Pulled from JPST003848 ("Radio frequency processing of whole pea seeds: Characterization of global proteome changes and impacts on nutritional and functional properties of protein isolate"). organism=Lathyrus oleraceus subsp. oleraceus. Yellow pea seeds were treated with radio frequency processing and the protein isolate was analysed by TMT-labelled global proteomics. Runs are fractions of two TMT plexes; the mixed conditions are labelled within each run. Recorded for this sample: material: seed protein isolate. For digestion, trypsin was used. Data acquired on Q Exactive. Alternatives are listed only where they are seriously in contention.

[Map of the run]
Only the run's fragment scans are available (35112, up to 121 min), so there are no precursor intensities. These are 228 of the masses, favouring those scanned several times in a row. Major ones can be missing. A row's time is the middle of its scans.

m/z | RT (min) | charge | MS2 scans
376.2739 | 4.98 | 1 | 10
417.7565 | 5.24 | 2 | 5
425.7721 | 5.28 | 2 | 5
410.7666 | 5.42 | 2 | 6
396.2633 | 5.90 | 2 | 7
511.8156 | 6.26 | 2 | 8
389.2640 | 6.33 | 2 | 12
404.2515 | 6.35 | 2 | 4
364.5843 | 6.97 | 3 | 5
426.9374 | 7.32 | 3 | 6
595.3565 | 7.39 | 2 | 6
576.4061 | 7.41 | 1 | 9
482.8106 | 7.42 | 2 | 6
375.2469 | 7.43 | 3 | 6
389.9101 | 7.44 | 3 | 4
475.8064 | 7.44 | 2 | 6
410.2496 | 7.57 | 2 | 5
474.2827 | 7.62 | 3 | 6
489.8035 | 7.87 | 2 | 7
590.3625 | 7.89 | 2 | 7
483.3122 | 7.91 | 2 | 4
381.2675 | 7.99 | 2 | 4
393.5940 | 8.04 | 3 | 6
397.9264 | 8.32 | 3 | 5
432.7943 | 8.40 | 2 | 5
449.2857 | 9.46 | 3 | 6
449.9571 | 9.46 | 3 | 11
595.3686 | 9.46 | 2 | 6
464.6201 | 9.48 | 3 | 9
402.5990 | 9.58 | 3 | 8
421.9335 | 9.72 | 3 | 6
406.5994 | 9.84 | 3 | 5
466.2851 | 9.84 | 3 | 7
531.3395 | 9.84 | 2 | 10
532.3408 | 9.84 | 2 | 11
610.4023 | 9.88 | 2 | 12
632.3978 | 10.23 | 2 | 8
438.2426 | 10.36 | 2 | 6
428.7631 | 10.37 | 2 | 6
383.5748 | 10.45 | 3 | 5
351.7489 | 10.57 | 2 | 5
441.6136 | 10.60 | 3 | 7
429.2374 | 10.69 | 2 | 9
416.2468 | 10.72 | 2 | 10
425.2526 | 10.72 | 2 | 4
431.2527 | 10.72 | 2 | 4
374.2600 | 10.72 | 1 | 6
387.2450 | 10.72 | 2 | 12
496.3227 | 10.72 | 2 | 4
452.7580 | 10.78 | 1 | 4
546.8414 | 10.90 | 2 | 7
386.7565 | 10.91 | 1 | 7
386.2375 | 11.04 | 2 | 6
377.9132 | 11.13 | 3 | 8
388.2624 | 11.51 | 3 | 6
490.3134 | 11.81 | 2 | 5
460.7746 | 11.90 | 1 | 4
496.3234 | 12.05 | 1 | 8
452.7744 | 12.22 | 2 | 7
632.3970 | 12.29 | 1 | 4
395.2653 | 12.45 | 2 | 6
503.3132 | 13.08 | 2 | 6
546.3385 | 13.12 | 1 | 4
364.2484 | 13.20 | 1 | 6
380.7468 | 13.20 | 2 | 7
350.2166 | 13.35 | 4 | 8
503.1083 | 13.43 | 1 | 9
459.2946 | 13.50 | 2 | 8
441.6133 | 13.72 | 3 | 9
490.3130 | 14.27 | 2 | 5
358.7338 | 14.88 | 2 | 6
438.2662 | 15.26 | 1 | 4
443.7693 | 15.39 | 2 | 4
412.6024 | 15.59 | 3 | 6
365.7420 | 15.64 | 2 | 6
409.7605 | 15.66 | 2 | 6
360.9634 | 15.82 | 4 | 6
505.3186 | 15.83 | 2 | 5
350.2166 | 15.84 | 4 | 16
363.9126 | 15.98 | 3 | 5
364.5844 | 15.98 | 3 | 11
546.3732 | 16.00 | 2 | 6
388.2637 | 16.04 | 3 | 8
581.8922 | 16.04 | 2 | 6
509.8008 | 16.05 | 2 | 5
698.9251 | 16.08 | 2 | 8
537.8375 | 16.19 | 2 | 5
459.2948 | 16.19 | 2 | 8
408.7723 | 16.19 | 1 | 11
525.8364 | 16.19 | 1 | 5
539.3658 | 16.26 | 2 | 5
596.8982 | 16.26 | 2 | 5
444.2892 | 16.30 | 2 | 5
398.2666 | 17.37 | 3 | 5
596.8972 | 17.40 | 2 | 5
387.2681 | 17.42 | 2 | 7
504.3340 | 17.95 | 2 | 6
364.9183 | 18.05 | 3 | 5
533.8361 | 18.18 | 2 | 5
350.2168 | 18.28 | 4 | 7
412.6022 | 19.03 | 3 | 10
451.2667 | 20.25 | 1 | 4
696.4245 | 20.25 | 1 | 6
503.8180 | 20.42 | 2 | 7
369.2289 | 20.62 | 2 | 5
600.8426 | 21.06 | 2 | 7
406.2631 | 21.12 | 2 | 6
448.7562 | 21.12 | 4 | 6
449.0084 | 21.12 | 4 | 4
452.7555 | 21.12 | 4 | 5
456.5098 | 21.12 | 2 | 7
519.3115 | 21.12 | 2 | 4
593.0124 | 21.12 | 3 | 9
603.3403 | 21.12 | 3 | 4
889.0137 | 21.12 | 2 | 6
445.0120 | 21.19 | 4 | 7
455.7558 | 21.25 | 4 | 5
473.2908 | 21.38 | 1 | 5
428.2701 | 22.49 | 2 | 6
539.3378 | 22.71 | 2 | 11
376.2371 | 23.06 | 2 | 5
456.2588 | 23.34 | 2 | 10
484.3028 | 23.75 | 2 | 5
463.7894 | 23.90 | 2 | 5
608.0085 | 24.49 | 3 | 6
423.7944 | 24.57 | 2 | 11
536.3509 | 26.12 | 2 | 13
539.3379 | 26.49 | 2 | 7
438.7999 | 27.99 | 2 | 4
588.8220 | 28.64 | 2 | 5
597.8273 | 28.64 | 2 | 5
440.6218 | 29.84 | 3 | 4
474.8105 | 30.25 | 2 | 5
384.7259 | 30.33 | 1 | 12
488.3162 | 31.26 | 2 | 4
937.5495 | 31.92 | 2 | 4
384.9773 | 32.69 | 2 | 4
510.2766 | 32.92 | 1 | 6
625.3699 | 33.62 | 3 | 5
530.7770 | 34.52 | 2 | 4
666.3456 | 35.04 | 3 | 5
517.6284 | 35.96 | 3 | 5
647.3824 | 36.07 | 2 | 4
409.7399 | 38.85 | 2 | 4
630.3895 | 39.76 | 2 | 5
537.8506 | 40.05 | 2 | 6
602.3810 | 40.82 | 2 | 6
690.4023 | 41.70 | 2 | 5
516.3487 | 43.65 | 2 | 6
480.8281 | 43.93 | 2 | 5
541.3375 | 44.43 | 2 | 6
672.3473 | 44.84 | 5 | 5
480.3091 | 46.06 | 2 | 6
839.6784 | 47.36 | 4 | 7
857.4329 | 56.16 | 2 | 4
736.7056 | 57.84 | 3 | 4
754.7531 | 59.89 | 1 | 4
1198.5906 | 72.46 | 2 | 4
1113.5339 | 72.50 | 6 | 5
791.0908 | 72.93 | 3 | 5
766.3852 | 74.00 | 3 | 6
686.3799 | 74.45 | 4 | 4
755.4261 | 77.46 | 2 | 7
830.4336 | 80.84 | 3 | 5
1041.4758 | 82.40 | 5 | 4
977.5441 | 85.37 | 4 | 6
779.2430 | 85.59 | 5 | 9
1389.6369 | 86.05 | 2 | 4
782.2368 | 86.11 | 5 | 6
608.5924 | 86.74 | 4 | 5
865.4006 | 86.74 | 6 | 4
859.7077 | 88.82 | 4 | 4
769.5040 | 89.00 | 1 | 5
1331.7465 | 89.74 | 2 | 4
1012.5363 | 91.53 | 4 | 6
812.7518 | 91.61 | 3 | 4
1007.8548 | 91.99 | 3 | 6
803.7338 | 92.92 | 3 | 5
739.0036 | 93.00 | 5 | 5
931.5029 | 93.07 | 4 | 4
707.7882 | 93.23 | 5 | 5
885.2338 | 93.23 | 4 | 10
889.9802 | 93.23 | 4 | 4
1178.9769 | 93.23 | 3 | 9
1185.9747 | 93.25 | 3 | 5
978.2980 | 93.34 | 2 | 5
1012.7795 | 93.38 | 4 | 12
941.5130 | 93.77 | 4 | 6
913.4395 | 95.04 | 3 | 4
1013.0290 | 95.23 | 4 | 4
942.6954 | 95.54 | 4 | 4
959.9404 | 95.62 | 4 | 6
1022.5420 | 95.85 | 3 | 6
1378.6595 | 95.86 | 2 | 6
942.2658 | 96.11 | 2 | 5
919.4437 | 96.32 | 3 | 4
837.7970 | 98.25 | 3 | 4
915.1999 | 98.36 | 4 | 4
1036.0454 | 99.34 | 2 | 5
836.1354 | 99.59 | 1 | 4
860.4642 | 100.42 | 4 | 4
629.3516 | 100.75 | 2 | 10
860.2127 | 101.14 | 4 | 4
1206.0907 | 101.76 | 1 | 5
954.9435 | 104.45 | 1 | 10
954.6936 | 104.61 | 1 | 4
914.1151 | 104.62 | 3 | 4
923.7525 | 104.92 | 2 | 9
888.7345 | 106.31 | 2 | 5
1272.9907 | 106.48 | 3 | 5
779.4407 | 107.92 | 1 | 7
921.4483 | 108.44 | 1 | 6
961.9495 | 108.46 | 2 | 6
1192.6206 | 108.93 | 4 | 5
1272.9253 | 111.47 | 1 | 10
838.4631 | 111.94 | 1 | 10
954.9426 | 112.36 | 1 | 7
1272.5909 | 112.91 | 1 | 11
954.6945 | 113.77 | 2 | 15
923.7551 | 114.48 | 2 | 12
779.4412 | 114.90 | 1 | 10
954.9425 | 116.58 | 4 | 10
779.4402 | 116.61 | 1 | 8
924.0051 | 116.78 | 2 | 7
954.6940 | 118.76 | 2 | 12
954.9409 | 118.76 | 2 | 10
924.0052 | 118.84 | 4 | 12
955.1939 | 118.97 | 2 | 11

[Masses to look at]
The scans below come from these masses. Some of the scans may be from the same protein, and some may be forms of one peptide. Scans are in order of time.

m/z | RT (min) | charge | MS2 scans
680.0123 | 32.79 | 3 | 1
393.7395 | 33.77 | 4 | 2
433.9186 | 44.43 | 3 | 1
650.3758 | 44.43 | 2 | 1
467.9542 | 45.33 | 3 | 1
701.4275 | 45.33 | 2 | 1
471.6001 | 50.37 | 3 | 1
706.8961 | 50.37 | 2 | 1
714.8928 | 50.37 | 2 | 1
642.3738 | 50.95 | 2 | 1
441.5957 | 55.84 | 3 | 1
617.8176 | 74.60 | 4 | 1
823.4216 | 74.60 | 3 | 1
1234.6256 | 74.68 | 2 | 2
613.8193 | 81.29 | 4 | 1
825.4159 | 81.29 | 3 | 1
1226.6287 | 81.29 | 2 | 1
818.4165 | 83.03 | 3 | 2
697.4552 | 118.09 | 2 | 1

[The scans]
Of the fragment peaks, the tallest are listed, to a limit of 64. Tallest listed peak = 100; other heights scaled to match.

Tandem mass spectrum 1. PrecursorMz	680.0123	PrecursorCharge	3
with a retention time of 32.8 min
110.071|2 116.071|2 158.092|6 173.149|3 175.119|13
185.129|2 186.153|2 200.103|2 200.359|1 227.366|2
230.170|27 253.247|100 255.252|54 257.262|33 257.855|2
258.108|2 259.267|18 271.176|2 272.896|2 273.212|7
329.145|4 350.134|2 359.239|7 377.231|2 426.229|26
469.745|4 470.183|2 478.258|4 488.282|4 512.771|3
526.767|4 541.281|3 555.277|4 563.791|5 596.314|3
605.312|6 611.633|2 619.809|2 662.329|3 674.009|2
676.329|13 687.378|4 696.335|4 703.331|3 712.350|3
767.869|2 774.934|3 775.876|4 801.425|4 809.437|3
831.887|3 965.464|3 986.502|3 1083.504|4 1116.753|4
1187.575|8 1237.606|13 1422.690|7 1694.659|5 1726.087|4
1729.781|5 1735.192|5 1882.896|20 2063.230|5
Annotated peaks:
* 175.12 = y1
* 359.24 = y3
* 488.28 = y4
* 687.38 = y6
* 801.43 = y7
* 986.50 = y9
* 1187.58 = y11
* 426.23 = b3²⁺
* 469.75 = b4²⁺
* 526.77 = b5²⁺
* 555.28 = b6²⁺
* 1237.61 = b7
* 676.33 = b8²⁺
* 1422.69 = b9
* 775.88 = b10²⁺
* 158.09 = y1-NH3
* 271.18 = y2-NH3
* 703.33 = b9-NH3²⁺
* 831.89 = b11-NH3²⁺
* 674.01 = p-H2O³⁺
* 329.15 = internal AQE
* 230.17 = intact tag
Match: [+229.1629]-C[+45.9877]K[+229.1629]DSNGQNAQEALR (confidence 90%)

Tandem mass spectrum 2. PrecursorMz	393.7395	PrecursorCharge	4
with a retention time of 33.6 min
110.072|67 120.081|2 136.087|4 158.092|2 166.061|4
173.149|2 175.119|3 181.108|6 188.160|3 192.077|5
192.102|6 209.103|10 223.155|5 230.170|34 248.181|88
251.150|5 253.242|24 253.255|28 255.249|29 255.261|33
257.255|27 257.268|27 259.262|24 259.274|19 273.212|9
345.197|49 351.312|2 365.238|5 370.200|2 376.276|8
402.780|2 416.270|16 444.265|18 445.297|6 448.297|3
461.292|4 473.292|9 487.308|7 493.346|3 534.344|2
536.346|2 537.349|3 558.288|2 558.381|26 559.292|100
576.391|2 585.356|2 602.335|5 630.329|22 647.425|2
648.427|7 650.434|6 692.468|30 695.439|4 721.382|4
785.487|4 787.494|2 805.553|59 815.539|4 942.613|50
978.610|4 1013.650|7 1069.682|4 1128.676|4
Annotated peaks:
* 175.12 = y1
* 345.20 = b1
* 444.27 = b2
* 559.29 = b3
* 630.33 = b4
* 158.09 = y1-NH3
* 416.27 = a2
* 602.34 = a4
* 558.38 = internal LSK[TMT6plex]
* 695.44 = internal HLSK[TMT6plex]
* 110.07 = Imm-H
* 230.17 = intact tag
Match: [TMT6plex]-DVDAHLSK[TMT6plex]AR picked at isotope +2 (confidence 90%)

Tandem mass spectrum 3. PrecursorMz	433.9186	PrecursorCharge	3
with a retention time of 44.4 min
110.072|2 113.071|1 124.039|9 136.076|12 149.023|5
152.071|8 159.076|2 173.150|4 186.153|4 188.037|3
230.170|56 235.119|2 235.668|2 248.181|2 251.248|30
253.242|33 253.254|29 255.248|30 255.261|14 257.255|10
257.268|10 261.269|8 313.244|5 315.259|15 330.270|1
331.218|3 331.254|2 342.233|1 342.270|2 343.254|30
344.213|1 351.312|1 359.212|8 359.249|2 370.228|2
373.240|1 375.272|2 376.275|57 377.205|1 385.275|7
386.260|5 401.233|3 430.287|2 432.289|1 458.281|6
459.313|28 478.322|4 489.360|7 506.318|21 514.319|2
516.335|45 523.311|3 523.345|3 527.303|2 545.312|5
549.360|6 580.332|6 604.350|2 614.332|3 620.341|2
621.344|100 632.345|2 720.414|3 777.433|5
Annotated peaks:
* 376.28 = y1
* 523.31 = y2
* 580.33 = y3
* 343.25 = b1
* 506.32 = b2
* 621.34 = b3
* 720.41 = b4
* 777.43 = b5
* 359.25 = y1-NH3
* 459.31 = y2-CH4SO
* 516.34 = y3-CH4SO
* 315.26 = a1
* 478.32 = a2
* 136.08 = Imm-Y
* 230.17 = intact tag
Match: [TMT6plex]-IYDVGM[Oxidation]K[TMT6plex] (confidence 99%)

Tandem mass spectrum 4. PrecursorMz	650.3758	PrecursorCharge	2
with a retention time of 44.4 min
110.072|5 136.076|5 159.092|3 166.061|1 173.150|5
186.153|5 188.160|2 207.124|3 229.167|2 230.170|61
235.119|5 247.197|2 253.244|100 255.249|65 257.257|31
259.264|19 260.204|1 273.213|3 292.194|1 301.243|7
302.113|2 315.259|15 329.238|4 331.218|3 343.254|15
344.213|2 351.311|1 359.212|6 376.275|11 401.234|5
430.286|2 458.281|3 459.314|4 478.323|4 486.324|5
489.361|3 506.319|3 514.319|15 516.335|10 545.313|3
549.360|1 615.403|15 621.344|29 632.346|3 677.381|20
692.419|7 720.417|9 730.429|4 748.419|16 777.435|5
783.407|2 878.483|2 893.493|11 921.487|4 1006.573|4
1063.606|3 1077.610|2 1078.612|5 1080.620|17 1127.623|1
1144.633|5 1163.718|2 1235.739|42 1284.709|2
Same neutral mass as scan 3, at another charge and at about the same time. The peaks in common include that scan's b1, b2, b3, b4, b5 and y1.
Annotated peaks:
* 376.28 = y1
* 343.25 = b1
* 506.32 = b2
* 621.34 = b3
* 720.42 = b4
* 777.44 = b5
* 459.31 = y2-CH4SO
* 516.34 = y3-CH4SO
* 615.40 = y4-CH4SO
* 730.43 = y5-CH4SO
* 893.49 = y6-CH4SO
* 315.26 = a1
* 478.32 = a2
* 692.42 = a4
* 136.08 = Imm-Y
* 230.17 = intact tag
Match: [TMT6plex]-IYDVGM[Oxidation]K[TMT6plex] (confidence 90%)

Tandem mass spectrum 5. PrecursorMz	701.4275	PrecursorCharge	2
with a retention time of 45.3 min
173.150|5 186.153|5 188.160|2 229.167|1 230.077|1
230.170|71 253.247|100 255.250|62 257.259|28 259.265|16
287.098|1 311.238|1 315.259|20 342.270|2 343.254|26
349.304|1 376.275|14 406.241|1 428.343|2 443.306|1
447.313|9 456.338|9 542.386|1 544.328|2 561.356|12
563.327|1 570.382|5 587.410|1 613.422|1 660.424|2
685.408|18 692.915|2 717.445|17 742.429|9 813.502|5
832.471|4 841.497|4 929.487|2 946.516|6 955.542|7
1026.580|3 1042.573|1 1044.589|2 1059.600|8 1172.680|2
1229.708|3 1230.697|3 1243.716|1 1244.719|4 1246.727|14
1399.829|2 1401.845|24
Annotated peaks:
* 376.28 = y1
* 447.31 = y2
* 561.36 = y3
* 660.42 = y4
* 717.45 = y5
* 832.47 = y6
* 946.52 = y7
* 1059.60 = y8
* 343.25 = b1
* 456.34 = b2
* 570.38 = b3
* 685.41 = b4
* 742.43 = b5
* 841.50 = b6
* 955.54 = b7
* 1026.58 = b8
* 544.33 = y3-NH3
* 929.49 = y7-NH3
* 1042.57 = y8-NH3
* 315.26 = a1
* 428.34 = a2
* 542.39 = a3
* 813.50 = a6
* 692.92 = p-NH3²⁺
* 1401.85 = p
* 287.10 = internal NDG
* 230.17 = intact tag
Match: [TMT6plex]-ILNDGVNAK[TMT6plex] (confidence 99%)

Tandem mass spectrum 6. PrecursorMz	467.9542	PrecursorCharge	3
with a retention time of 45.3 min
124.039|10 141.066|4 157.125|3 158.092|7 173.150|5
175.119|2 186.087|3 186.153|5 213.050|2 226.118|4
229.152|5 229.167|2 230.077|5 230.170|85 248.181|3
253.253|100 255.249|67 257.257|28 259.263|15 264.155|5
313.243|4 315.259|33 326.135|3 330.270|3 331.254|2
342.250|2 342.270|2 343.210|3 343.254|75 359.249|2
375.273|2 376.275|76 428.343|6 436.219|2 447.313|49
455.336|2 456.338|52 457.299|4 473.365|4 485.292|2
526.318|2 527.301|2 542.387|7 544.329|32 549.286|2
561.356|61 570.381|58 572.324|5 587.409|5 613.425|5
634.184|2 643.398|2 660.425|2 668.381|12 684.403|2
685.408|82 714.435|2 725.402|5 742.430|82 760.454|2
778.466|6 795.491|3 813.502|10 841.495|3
The same neutral mass as scan 5, at another charge and at about the same time. Recurring here: scan 5's b3, b4, b5, b6, y1, y2, y3 and y4.
Annotated peaks:
* 376.28 = y1
* 447.31 = y2
* 561.36 = y3
* 660.43 = y4
* 343.25 = b1
* 456.34 = b2
* 570.38 = b3
* 685.41 = b4
* 742.43 = b5
* 841.50 = b6
* 359.25 = y1-NH3
* 544.33 = y3-NH3
* 643.40 = y4-NH3
* 668.38 = b4-NH3
* 725.40 = b5-NH3
* 315.26 = a1
* 428.34 = a2
* 542.39 = a3
* 714.44 = a5
* 813.50 = a6
* 158.09 = internal NA-CO
* 186.09 = internal NA
* 230.08 = internal ND
* 230.17 = intact tag
Match: [TMT6plex]-ILNDGVNAK[TMT6plex] (confidence 99%)

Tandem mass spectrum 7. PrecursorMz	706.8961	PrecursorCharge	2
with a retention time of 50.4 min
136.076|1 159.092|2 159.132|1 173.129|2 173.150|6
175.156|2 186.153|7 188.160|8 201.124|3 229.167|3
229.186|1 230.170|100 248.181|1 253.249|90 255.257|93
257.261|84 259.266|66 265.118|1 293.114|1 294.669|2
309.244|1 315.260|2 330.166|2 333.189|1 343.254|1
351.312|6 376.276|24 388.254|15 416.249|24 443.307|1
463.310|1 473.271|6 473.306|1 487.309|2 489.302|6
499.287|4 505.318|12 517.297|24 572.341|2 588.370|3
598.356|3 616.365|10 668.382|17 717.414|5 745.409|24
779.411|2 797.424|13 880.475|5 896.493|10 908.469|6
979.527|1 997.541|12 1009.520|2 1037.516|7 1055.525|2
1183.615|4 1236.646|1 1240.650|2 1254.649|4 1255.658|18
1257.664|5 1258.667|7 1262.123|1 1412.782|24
Annotated peaks:
* 376.28 = y1
* 505.32 = y2
* 668.38 = y3
* 797.42 = y4
* 896.49 = y5
* 997.54 = y6
* 416.25 = b1
* 517.30 = b2
* 616.37 = b3
* 745.41 = b4
* 908.47 = b5
* 1037.52 = b6
* 487.31 = y2-H2O
* 779.41 = y4-H2O
* 979.53 = y6-H2O
* 499.29 = b2-H2O
* 598.36 = b3-H2O
* 388.25 = a1
* 489.30 = a2
* 588.37 = a3
* 717.41 = a4
* 880.48 = a5
* 1009.52 = a6
* 1412.78 = p
* 330.17 = internal TVE
* 136.08 = Imm-Y
* 159.09 = Imm-W
* 230.17 = intact tag
Match: [TMT6plex]-WTVEYEK[TMT6plex] (confidence 99%)

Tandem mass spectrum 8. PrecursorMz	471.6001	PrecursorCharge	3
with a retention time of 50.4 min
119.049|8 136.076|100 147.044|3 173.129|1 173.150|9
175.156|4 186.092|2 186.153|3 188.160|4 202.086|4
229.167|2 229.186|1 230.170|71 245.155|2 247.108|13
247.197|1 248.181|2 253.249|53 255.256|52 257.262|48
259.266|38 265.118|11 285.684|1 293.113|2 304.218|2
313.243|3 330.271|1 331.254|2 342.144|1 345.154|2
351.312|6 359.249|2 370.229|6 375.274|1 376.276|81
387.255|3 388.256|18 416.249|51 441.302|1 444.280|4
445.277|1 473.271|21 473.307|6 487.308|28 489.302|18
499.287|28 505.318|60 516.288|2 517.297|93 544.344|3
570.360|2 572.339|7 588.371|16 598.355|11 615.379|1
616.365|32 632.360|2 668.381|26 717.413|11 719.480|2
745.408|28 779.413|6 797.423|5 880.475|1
Same neutral mass as scan 7, at another charge and at about the same time. The peaks in common include scan 7's b1, b2, b3, b4, y1, y2, y3 and y4.
Annotated peaks:
* 376.28 = y1
* 505.32 = y2
* 668.38 = y3
* 797.42 = y4
* 416.25 = b1
* 517.30 = b2
* 616.37 = b3
* 745.41 = b4
* 359.25 = y1-NH3
* 487.31 = y2-H2O
* 779.41 = y4-H2O
* 499.29 = b2-H2O
* 598.36 = b3-H2O
* 388.26 = a1
* 489.30 = a2
* 588.37 = a3
* 717.41 = a4
* 265.12 = internal EY-CO
* 293.11 = internal EY
* 136.08 = Imm-Y
* 230.17 = intact tag
Match: [TMT6plex]-WTVEYEK[TMT6plex] (confidence 99%)

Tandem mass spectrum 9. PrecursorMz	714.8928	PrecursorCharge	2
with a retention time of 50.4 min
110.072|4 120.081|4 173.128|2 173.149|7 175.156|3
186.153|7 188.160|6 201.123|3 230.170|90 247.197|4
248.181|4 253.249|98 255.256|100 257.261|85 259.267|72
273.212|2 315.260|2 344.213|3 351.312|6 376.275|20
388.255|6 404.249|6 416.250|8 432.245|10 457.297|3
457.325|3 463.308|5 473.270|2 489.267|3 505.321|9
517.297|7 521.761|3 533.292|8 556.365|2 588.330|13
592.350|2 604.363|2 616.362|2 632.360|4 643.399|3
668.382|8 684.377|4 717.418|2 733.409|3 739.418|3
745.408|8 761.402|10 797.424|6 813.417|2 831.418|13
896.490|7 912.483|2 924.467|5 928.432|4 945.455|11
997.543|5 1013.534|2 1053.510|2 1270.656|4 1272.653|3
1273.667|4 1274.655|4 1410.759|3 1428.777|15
Annotated peaks:
* 376.28 = y1
* 505.32 = y2
* 668.38 = y3
* 797.42 = y4
* 896.49 = y5
* 997.54 = y6
* 432.25 = b1
* 533.29 = b2
* 632.36 = b3
* 761.40 = b4
* 924.47 = b5
* 1053.51 = b6
* 404.25 = a1
* 604.36 = a3
* 733.41 = a4
* 1428.78 = p
* 230.17 = intact tag
Match: [TMT6plex]-W[Oxidation]TVEYEK[TMT6plex] (confidence 40%)

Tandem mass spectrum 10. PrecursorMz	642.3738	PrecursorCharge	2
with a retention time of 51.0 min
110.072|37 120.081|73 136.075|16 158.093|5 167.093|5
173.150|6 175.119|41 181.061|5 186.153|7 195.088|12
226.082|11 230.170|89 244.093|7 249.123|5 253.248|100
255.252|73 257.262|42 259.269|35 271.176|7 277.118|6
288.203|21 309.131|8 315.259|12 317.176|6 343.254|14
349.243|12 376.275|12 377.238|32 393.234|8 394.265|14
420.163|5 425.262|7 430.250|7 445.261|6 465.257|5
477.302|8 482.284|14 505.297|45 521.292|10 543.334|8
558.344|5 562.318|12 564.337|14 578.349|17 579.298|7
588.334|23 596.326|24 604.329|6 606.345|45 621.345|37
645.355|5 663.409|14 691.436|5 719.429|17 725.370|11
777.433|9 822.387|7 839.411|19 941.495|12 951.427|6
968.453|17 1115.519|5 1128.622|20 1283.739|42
Relative to scan 3, this peptide measures about 16.00 Da lighter. Shared peaks include scan 3's b1, b3, b5 and y1. Moved by the same mass: that scan's y3 to 564.34.
Annotated peaks:
* 376.28 = y1
* 564.34 = y3
* 663.41 = y4
* 941.50 = y6
* 343.25 = b1
* 621.35 = b3
* 777.43 = b5
* 315.26 = a1
* 1283.74 = p
* 136.08 = Imm-Y
* 230.17 = intact tag
Match: [TMT6plex]-IYDVGMK[TMT6plex] (confidence 90%)

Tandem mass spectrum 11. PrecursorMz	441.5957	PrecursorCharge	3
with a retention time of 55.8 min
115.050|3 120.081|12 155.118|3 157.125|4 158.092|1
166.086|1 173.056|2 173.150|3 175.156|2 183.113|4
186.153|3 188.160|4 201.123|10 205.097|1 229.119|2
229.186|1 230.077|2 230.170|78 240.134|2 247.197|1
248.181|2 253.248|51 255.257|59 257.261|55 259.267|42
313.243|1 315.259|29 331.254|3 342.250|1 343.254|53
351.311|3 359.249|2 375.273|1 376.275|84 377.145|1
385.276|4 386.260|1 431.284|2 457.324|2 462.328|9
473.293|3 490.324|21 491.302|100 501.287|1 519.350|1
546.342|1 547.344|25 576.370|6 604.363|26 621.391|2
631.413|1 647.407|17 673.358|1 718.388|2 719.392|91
Annotated peaks:
* 376.28 = y1
* 491.30 = y2
* 343.25 = b1
* 490.32 = b2
* 547.34 = b3
* 604.36 = b4
* 719.39 = b5
* 359.25 = y1-NH3
* 473.29 = y2-H2O
* 315.26 = a1
* 462.33 = a2
* 519.35 = a3
* 576.37 = a4
* 115.05 = internal GG
* 173.06 = internal GD
* 201.12 = internal DI-CO
* 205.10 = internal FG
* 229.12 = internal DI
* 230.08 = internal GGD
* 377.15 = internal FGGD
* 120.08 = Imm-F
* 230.17 = intact tag
Match: [TMT6plex]-LFGGDIDK[TMT6plex] (confidence 95%)

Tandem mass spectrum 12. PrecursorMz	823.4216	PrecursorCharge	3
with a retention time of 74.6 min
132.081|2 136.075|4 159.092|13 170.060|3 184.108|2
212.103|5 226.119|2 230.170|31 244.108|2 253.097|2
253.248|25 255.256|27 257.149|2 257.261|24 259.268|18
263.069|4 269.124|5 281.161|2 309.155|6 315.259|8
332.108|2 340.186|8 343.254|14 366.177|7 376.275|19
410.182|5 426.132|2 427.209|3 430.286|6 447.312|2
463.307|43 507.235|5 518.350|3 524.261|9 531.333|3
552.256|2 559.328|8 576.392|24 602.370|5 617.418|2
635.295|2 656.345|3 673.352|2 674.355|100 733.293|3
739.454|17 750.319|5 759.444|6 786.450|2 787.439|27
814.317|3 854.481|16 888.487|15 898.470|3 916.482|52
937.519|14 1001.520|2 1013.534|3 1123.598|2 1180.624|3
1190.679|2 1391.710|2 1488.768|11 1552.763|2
Annotated peaks:
* 376.28 = y1
* 463.31 = y2
* 576.39 = y3
* 739.45 = y4
* 854.48 = y5
* 1001.52 = y6
* 1552.76 = y11
* 343.25 = b1
* 430.29 = b2
* 559.33 = b3
* 674.36 = b4
* 787.44 = b5
* 916.48 = b6
* 1013.53 = b7
* 937.52 = y6-CH4SO
* 1123.60 = y7-CH4SO
* 1180.62 = y8-CH4SO
* 1391.71 = y10-CH4SO
* 1488.77 = y11-CH4SO
* 656.35 = b4-H2O
* 898.47 = b6-H2O
* 315.26 = a1
* 531.33 = a3
* 759.44 = a5
* 888.49 = a6
* 184.11 = internal PN-CO
* 212.10 = internal PN
* 244.11 = internal GW
* 263.07 = internal M[Oxidation]D
* 269.12 = internal PNG
* 309.16 = internal PPN
* 332.11 = internal SED
* 340.19 = internal IEP
* 366.18 = internal PPNG
* 426.13 = internal M[Oxidation]DY
* 552.26 = internal PPNGW
* 136.08 = Imm-Y
* 159.09 = Imm-W
* 230.17 = intact tag
Match: [TMT6plex]-ISEDIEPPNGWM[Oxidation]DYLSK[TMT6plex] (confidence 99%)

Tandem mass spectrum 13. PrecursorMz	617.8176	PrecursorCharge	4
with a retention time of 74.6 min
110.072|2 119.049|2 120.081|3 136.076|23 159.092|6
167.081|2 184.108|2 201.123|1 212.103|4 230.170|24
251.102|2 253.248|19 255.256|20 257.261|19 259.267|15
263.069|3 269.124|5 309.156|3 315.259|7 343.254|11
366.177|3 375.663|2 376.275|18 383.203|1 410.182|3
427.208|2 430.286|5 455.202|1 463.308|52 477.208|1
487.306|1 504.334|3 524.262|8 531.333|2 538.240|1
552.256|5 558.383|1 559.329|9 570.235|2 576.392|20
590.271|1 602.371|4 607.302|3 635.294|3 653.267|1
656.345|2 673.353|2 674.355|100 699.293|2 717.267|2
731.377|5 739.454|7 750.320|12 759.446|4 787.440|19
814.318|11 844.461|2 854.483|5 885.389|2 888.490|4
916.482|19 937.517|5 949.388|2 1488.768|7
Same neutral mass as scan 12, at another charge and at about the same time. The peaks in common include scan 12's b4, b5, b6, y1, y2, y3, y4 and y5.
Annotated peaks:
* 376.28 = y1
* 463.31 = y2
* 576.39 = y3
* 739.45 = y4
* 854.48 = y5
* 343.25 = b1
* 430.29 = b2
* 559.33 = b3
* 674.36 = b4
* 787.44 = b5
* 916.48 = b6
* 558.38 = y3-H2O
* 937.52 = y6-CH4SO
* 1488.77 = y11-CH4SO
* 656.35 = b4-H2O
* 315.26 = a1
* 531.33 = a3
* 759.45 = a5
* 888.49 = a6
* 184.11 = internal PN-CO
* 201.12 = internal LS
* 212.10 = internal PN
* 263.07 = internal M[Oxidation]D
* 269.12 = internal PNG
* 309.16 = internal PPN
* 366.18 = internal PPNG
* 455.20 = internal PNGW
* 552.26 = internal PPNGW
* 699.29 = internal PPNGWM[Oxidation]
* 717.27 = internal PNGWM[Oxidation]D
* 136.08 = Imm-Y
* 159.09 = Imm-W
* 230.17 = intact tag
Match: [TMT6plex]-ISEDIEPPNGWM[Oxidation]DYLSK[TMT6plex] (confidence 99%)

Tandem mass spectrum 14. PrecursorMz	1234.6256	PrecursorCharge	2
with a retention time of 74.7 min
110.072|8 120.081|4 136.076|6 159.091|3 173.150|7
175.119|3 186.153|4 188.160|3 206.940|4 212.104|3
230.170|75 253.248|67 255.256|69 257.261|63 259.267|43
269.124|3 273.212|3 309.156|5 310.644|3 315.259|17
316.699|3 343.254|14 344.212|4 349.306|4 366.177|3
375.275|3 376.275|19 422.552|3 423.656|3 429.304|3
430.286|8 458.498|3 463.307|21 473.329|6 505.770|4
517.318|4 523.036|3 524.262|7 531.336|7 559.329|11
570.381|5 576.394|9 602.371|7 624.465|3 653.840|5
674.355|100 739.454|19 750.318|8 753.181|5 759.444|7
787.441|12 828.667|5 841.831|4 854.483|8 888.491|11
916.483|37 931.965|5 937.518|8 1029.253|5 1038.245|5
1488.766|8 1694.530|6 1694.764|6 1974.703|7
Same neutral mass as scan 13, in a different charge state and at about the same time. Shared peaks include scan 13's b4, b5, b6, y1, y2, y3, y4 and y5.
Annotated peaks:
* 376.28 = y1
* 463.31 = y2
* 576.39 = y3
* 739.45 = y4
* 854.48 = y5
* 343.25 = b1
* 430.29 = b2
* 559.33 = b3
* 674.36 = b4
* 787.44 = b5
* 916.48 = b6
* 937.52 = y6-CH4SO
* 1488.77 = y11-CH4SO
* 315.26 = a1
* 531.34 = a3
* 759.44 = a5
* 888.49 = a6
* 269.12 = internal PNG
* 309.16 = internal PPN
* 366.18 = internal PPNG
* 136.08 = Imm-Y
* 159.09 = Imm-W
* 230.17 = intact tag
Match: [TMT6plex]-ISEDIEPPNGWM[Oxidation]DYLSK[TMT6plex] (confidence 99%)

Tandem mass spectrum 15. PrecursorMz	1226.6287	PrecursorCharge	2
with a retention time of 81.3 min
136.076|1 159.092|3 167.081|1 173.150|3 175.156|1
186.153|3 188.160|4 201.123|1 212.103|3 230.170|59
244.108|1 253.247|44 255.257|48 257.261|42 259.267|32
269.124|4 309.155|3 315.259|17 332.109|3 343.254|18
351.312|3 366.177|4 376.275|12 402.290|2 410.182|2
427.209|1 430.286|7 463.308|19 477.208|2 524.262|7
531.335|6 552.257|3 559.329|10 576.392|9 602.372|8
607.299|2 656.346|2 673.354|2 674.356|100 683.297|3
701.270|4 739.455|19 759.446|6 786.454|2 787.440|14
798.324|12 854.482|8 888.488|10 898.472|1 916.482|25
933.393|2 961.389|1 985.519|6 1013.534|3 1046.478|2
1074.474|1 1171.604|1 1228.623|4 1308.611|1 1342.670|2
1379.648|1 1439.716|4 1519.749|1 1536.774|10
Relative to scan 14, this peptide measures about 15.99 Da lighter. The peaks in common include that scan's b4, b5, b6, y1, y2, y3, y4 and y5.
Annotated peaks:
* 376.28 = y1
* 463.31 = y2
* 576.39 = y3
* 739.46 = y4
* 854.48 = y5
* 985.52 = y6
* 1171.60 = y7
* 1228.62 = y8
* 1342.67 = y9
* 1439.72 = y10
* 1536.77 = y11
* 343.25 = b1
* 430.29 = b2
* 559.33 = b3
* 674.36 = b4
* 787.44 = b5
* 916.48 = b6
* 1013.53 = b7
* 1519.75 = y11-NH3
* 656.35 = b4-H2O
* 898.47 = b6-H2O
* 315.26 = a1
* 402.29 = a2
* 531.34 = a3
* 759.45 = a5
* 888.49 = a6
* 201.12 = internal LS
* 212.10 = internal PN
* 244.11 = internal GW
* 269.12 = internal PNG
* 309.16 = internal PPN
* 332.11 = internal SED
* 366.18 = internal PPNG
* 552.26 = internal PPNGW
* 683.30 = internal PPNGWM
* 701.27 = internal PNGWMD
* 136.08 = Imm-Y
* 159.09 = Imm-W
* 230.17 = intact tag
Match: [TMT6plex]-ISEDIEPPNGWMDYLSK[TMT6plex] (confidence 99%)

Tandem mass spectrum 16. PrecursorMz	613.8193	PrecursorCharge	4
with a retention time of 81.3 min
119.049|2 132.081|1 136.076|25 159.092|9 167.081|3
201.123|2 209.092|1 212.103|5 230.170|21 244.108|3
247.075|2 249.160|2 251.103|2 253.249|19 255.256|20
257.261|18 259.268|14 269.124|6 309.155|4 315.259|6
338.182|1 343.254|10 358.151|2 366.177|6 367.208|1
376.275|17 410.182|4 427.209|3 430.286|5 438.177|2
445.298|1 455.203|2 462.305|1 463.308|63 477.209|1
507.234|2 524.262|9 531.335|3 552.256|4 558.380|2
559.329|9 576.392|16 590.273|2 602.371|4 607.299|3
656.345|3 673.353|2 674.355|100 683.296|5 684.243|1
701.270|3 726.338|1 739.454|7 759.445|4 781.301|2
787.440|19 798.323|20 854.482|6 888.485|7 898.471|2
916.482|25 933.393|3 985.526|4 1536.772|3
Same neutral mass as scan 15, in a different charge state and at about the same time. Shared peaks include that scan's b6, y1, y2, y3, y4, y5, y6 and y11.
Annotated peaks:
* 376.28 = y1
* 463.31 = y2
* 576.39 = y3
* 739.45 = y4
* 854.48 = y5
* 985.53 = y6
* 1536.77 = y11
* 343.25 = b1
* 430.29 = b2
* 559.33 = b3
* 674.36 = b4
* 787.44 = b5
* 916.48 = b6
* 445.30 = y2-H2O
* 558.38 = y3-H2O
* 656.35 = b4-H2O
* 898.47 = b6-H2O
* 315.26 = a1
* 531.34 = a3
* 759.45 = a5
* 888.49 = a6
* 201.12 = internal LS
* 212.10 = internal PN
* 244.11 = internal GW
* 247.08 = internal MD
* 269.12 = internal PNG
* 309.16 = internal PPN
* 358.15 = internal NGW
* 366.18 = internal PPNG
* 455.20 = internal PNGW
* 552.26 = internal PPNGW
* 683.30 = internal PPNGWM
* 701.27 = internal PNGWMD
* 136.08 = Imm-Y
* 159.09 = Imm-W
* 230.17 = intact tag
Match: [TMT6plex]-ISEDIEPPNGWMDYLSK[TMT6plex] (confidence 99%)

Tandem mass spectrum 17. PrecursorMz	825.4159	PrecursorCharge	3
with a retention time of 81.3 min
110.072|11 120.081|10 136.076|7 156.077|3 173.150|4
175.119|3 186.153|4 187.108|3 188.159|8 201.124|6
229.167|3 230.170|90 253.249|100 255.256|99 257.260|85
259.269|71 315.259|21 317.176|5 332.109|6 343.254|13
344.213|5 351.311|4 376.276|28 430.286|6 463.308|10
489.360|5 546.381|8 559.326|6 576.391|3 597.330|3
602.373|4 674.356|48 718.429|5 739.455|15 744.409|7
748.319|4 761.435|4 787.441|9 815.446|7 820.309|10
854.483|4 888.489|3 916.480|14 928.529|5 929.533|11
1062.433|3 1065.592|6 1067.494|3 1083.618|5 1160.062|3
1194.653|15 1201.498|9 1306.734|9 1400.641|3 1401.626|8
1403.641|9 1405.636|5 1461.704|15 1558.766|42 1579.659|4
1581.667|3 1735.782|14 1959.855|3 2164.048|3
Relative to scan 16, this peptide measures about 21.98 Da heavier. The peaks in common include scan 16's b3, b4, b5, b6, y1, y2, y3 and y4. Moved by the same mass: that scan's y11 to 1558.77.
Annotated peaks:
* 376.28 = y1
* 463.31 = y2
* 576.39 = y3
* 739.46 = y4
* 1461.70 = y10
* 1558.77 = y11
* 343.25 = b1
* 430.29 = b2
* 559.33 = b3
* 674.36 = b4
* 787.44 = b5
* 916.48 = b6
* 1735.78 = b13
* 315.26 = a1
* 888.49 = a6
* 332.11 = internal SED
* 136.08 = Imm-Y
* 230.17 = intact tag
Match: [TMT6plex]-ISEDIEPPNGWMDYLSK[TMT6plex] with a sodium ion in place of a proton (+21.982 Da) (unlocalised) (confidence 90%)

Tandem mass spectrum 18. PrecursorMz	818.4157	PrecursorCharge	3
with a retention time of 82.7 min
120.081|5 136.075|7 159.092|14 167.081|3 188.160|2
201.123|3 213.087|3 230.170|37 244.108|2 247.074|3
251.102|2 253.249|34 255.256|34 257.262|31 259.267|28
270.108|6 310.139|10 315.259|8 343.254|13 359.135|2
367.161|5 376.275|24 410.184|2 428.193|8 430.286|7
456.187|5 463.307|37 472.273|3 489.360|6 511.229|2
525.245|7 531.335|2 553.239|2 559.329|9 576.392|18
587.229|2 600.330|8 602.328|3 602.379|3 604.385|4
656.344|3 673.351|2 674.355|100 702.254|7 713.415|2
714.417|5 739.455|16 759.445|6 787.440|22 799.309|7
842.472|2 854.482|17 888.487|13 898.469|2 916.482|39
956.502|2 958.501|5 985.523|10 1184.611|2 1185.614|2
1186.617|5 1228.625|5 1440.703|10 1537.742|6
Relative to scan 16, this peptide measures about 0.98 Da heavier. Recurring here: that scan's b5, b6, y1, y2, y3, y4, y5 and y6. Moved by the same mass: that scan's y11 to 1537.74.
Annotated peaks:
* 376.28 = y1
* 463.31 = y2
* 576.39 = y3
* 739.46 = y4
* 854.48 = y5
* 985.52 = y6
* 1228.63 = y8
* 1440.70 = y10
* 1537.74 = y11
* 343.25 = b1
* 430.29 = b2
* 559.33 = b3
* 674.36 = b4
* 787.44 = b5
* 916.48 = b6
* 656.34 = b4-H2O
* 898.47 = b6-H2O
* 315.26 = a1
* 531.34 = a3
* 759.45 = a5
* 888.49 = a6
* 201.12 = internal LS
* 213.09 = internal PN[Deamidated]
* 244.11 = internal GW
* 247.07 = internal MD
* 270.11 = internal PN[Deamidated]G
* 310.14 = internal PPN[Deamidated]
* 359.14 = internal N[Deamidated]GW
* 367.16 = internal PPN[Deamidated]G
* 456.19 = internal PN[Deamidated]GW
* 553.24 = internal PPN[Deamidated]GW
* 587.23 = internal PN[Deamidated]GWM
* 702.25 = internal PN[Deamidated]GWMD
* 136.08 = Imm-Y
* 159.09 = Imm-W
* 230.17 = intact tag
Match: [TMT6plex]-ISEDIEPPN[Deamidated]GWMDYLSK[TMT6plex] (confidence 98%)

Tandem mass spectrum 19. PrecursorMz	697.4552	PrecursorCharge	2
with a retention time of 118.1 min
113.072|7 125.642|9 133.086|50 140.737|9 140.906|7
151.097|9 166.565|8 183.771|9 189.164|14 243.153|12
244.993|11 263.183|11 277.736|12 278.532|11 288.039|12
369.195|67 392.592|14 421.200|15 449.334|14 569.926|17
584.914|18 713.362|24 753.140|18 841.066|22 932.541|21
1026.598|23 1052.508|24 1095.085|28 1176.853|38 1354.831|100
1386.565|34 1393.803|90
Annotated peaks: no assignments
Match: no confident match

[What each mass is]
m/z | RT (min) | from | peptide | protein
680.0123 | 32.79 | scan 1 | [+229.1629]-C[+45.9877]K[+229.1629]DSNGQNAQEALR | 60S ribosomal protein L10 (A0A9D5B626)
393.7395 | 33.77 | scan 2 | [TMT6plex]-DVDAHLSK[TMT6plex]AR picked at isotope +2 | Bet v I/Major latex protein domain-containing protein (A0A9D5AQL9)
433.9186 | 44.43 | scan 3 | [TMT6plex]-IYDVGM[Oxidation]K[TMT6plex] | 60S ribosomal protein L10 (A0A9D5B626)
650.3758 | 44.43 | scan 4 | [TMT6plex]-IYDVGM[Oxidation]K[TMT6plex] | 60S ribosomal protein L10 (A0A9D5B626)
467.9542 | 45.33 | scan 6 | [TMT6plex]-ILNDGVNAK[TMT6plex] | 60S ribosomal protein L10 (A0A9D5B626)
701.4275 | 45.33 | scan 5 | [TMT6plex]-ILNDGVNAK[TMT6plex] | 60S ribosomal protein L10 (A0A9D5B626)
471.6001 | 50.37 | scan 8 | [TMT6plex]-WTVEYEK[TMT6plex] | Bet v I/Major latex protein domain-containing protein (A0A9D5AQL9)
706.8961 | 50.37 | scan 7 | [TMT6plex]-WTVEYEK[TMT6plex] | Bet v I/Major latex protein domain-containing protein (A0A9D5AQL9)
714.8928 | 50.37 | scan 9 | [TMT6plex]-W[Oxidation]TVEYEK[TMT6plex] (only a guess) | Bet v I/Major latex protein domain-containing protein (A0A9D5AQL9), if the peptide is right
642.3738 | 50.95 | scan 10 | [TMT6plex]-IYDVGMK[TMT6plex] | 60S ribosomal protein L10 (A0A9D5B626)
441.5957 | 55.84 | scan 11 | [TMT6plex]-LFGGDIDK[TMT6plex] | Bet v I/Major latex protein domain-containing protein (A0A9D5AQL9)
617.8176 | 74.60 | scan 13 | [TMT6plex]-ISEDIEPPNGWM[Oxidation]DYLSK[TMT6plex] | Bet v I/Major latex protein domain-containing protein (A0A9D5AQL9)
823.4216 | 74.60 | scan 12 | [TMT6plex]-ISEDIEPPNGWM[Oxidation]DYLSK[TMT6plex] | Bet v I/Major latex protein domain-containing protein (A0A9D5AQL9)
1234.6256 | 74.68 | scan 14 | [TMT6plex]-ISEDIEPPNGWM[Oxidation]DYLSK[TMT6plex] | Bet v I/Major latex protein domain-containing protein (A0A9D5AQL9)
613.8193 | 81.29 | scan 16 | [TMT6plex]-ISEDIEPPNGWMDYLSK[TMT6plex] | Bet v I/Major latex protein domain-containing protein (A0A9D5AQL9)
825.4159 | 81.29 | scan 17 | [TMT6plex]-ISEDIEPPNGWMDYLSK[TMT6plex] plus a sodium ion in place of a proton (+21.982 Da), site not determined | Bet v I/Major latex protein domain-containing protein (A0A9D5AQL9)
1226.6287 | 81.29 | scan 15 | [TMT6plex]-ISEDIEPPNGWMDYLSK[TMT6plex] | Bet v I/Major latex protein domain-containing protein (A0A9D5AQL9)
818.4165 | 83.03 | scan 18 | [TMT6plex]-ISEDIEPPN[Deamidated]GWMDYLSK[TMT6plex] | Bet v I/Major latex protein domain-containing protein (A0A9D5AQL9)
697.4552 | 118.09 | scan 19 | unknown | -

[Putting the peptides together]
- Scans 1, 3, 4, 5, 6 and 10: 3 peptides of 60S ribosomal protein L10 (KIW84_021974, A0A9D5B626). These scans cover residues 122-128, 229-242 and 279-287 of its 311 residues.
- Scans 2, 7, 8, 11, 12, 13, 14, 15, 16, 17 and 18: 4 peptides of Bet v I/Major latex protein domain-containing protein (KIW84_044613, A0A9D5AQL9). These scans cover residues 119-126, 149-172 and 176-185 of its 190 residues. Scan 9 may belong here too.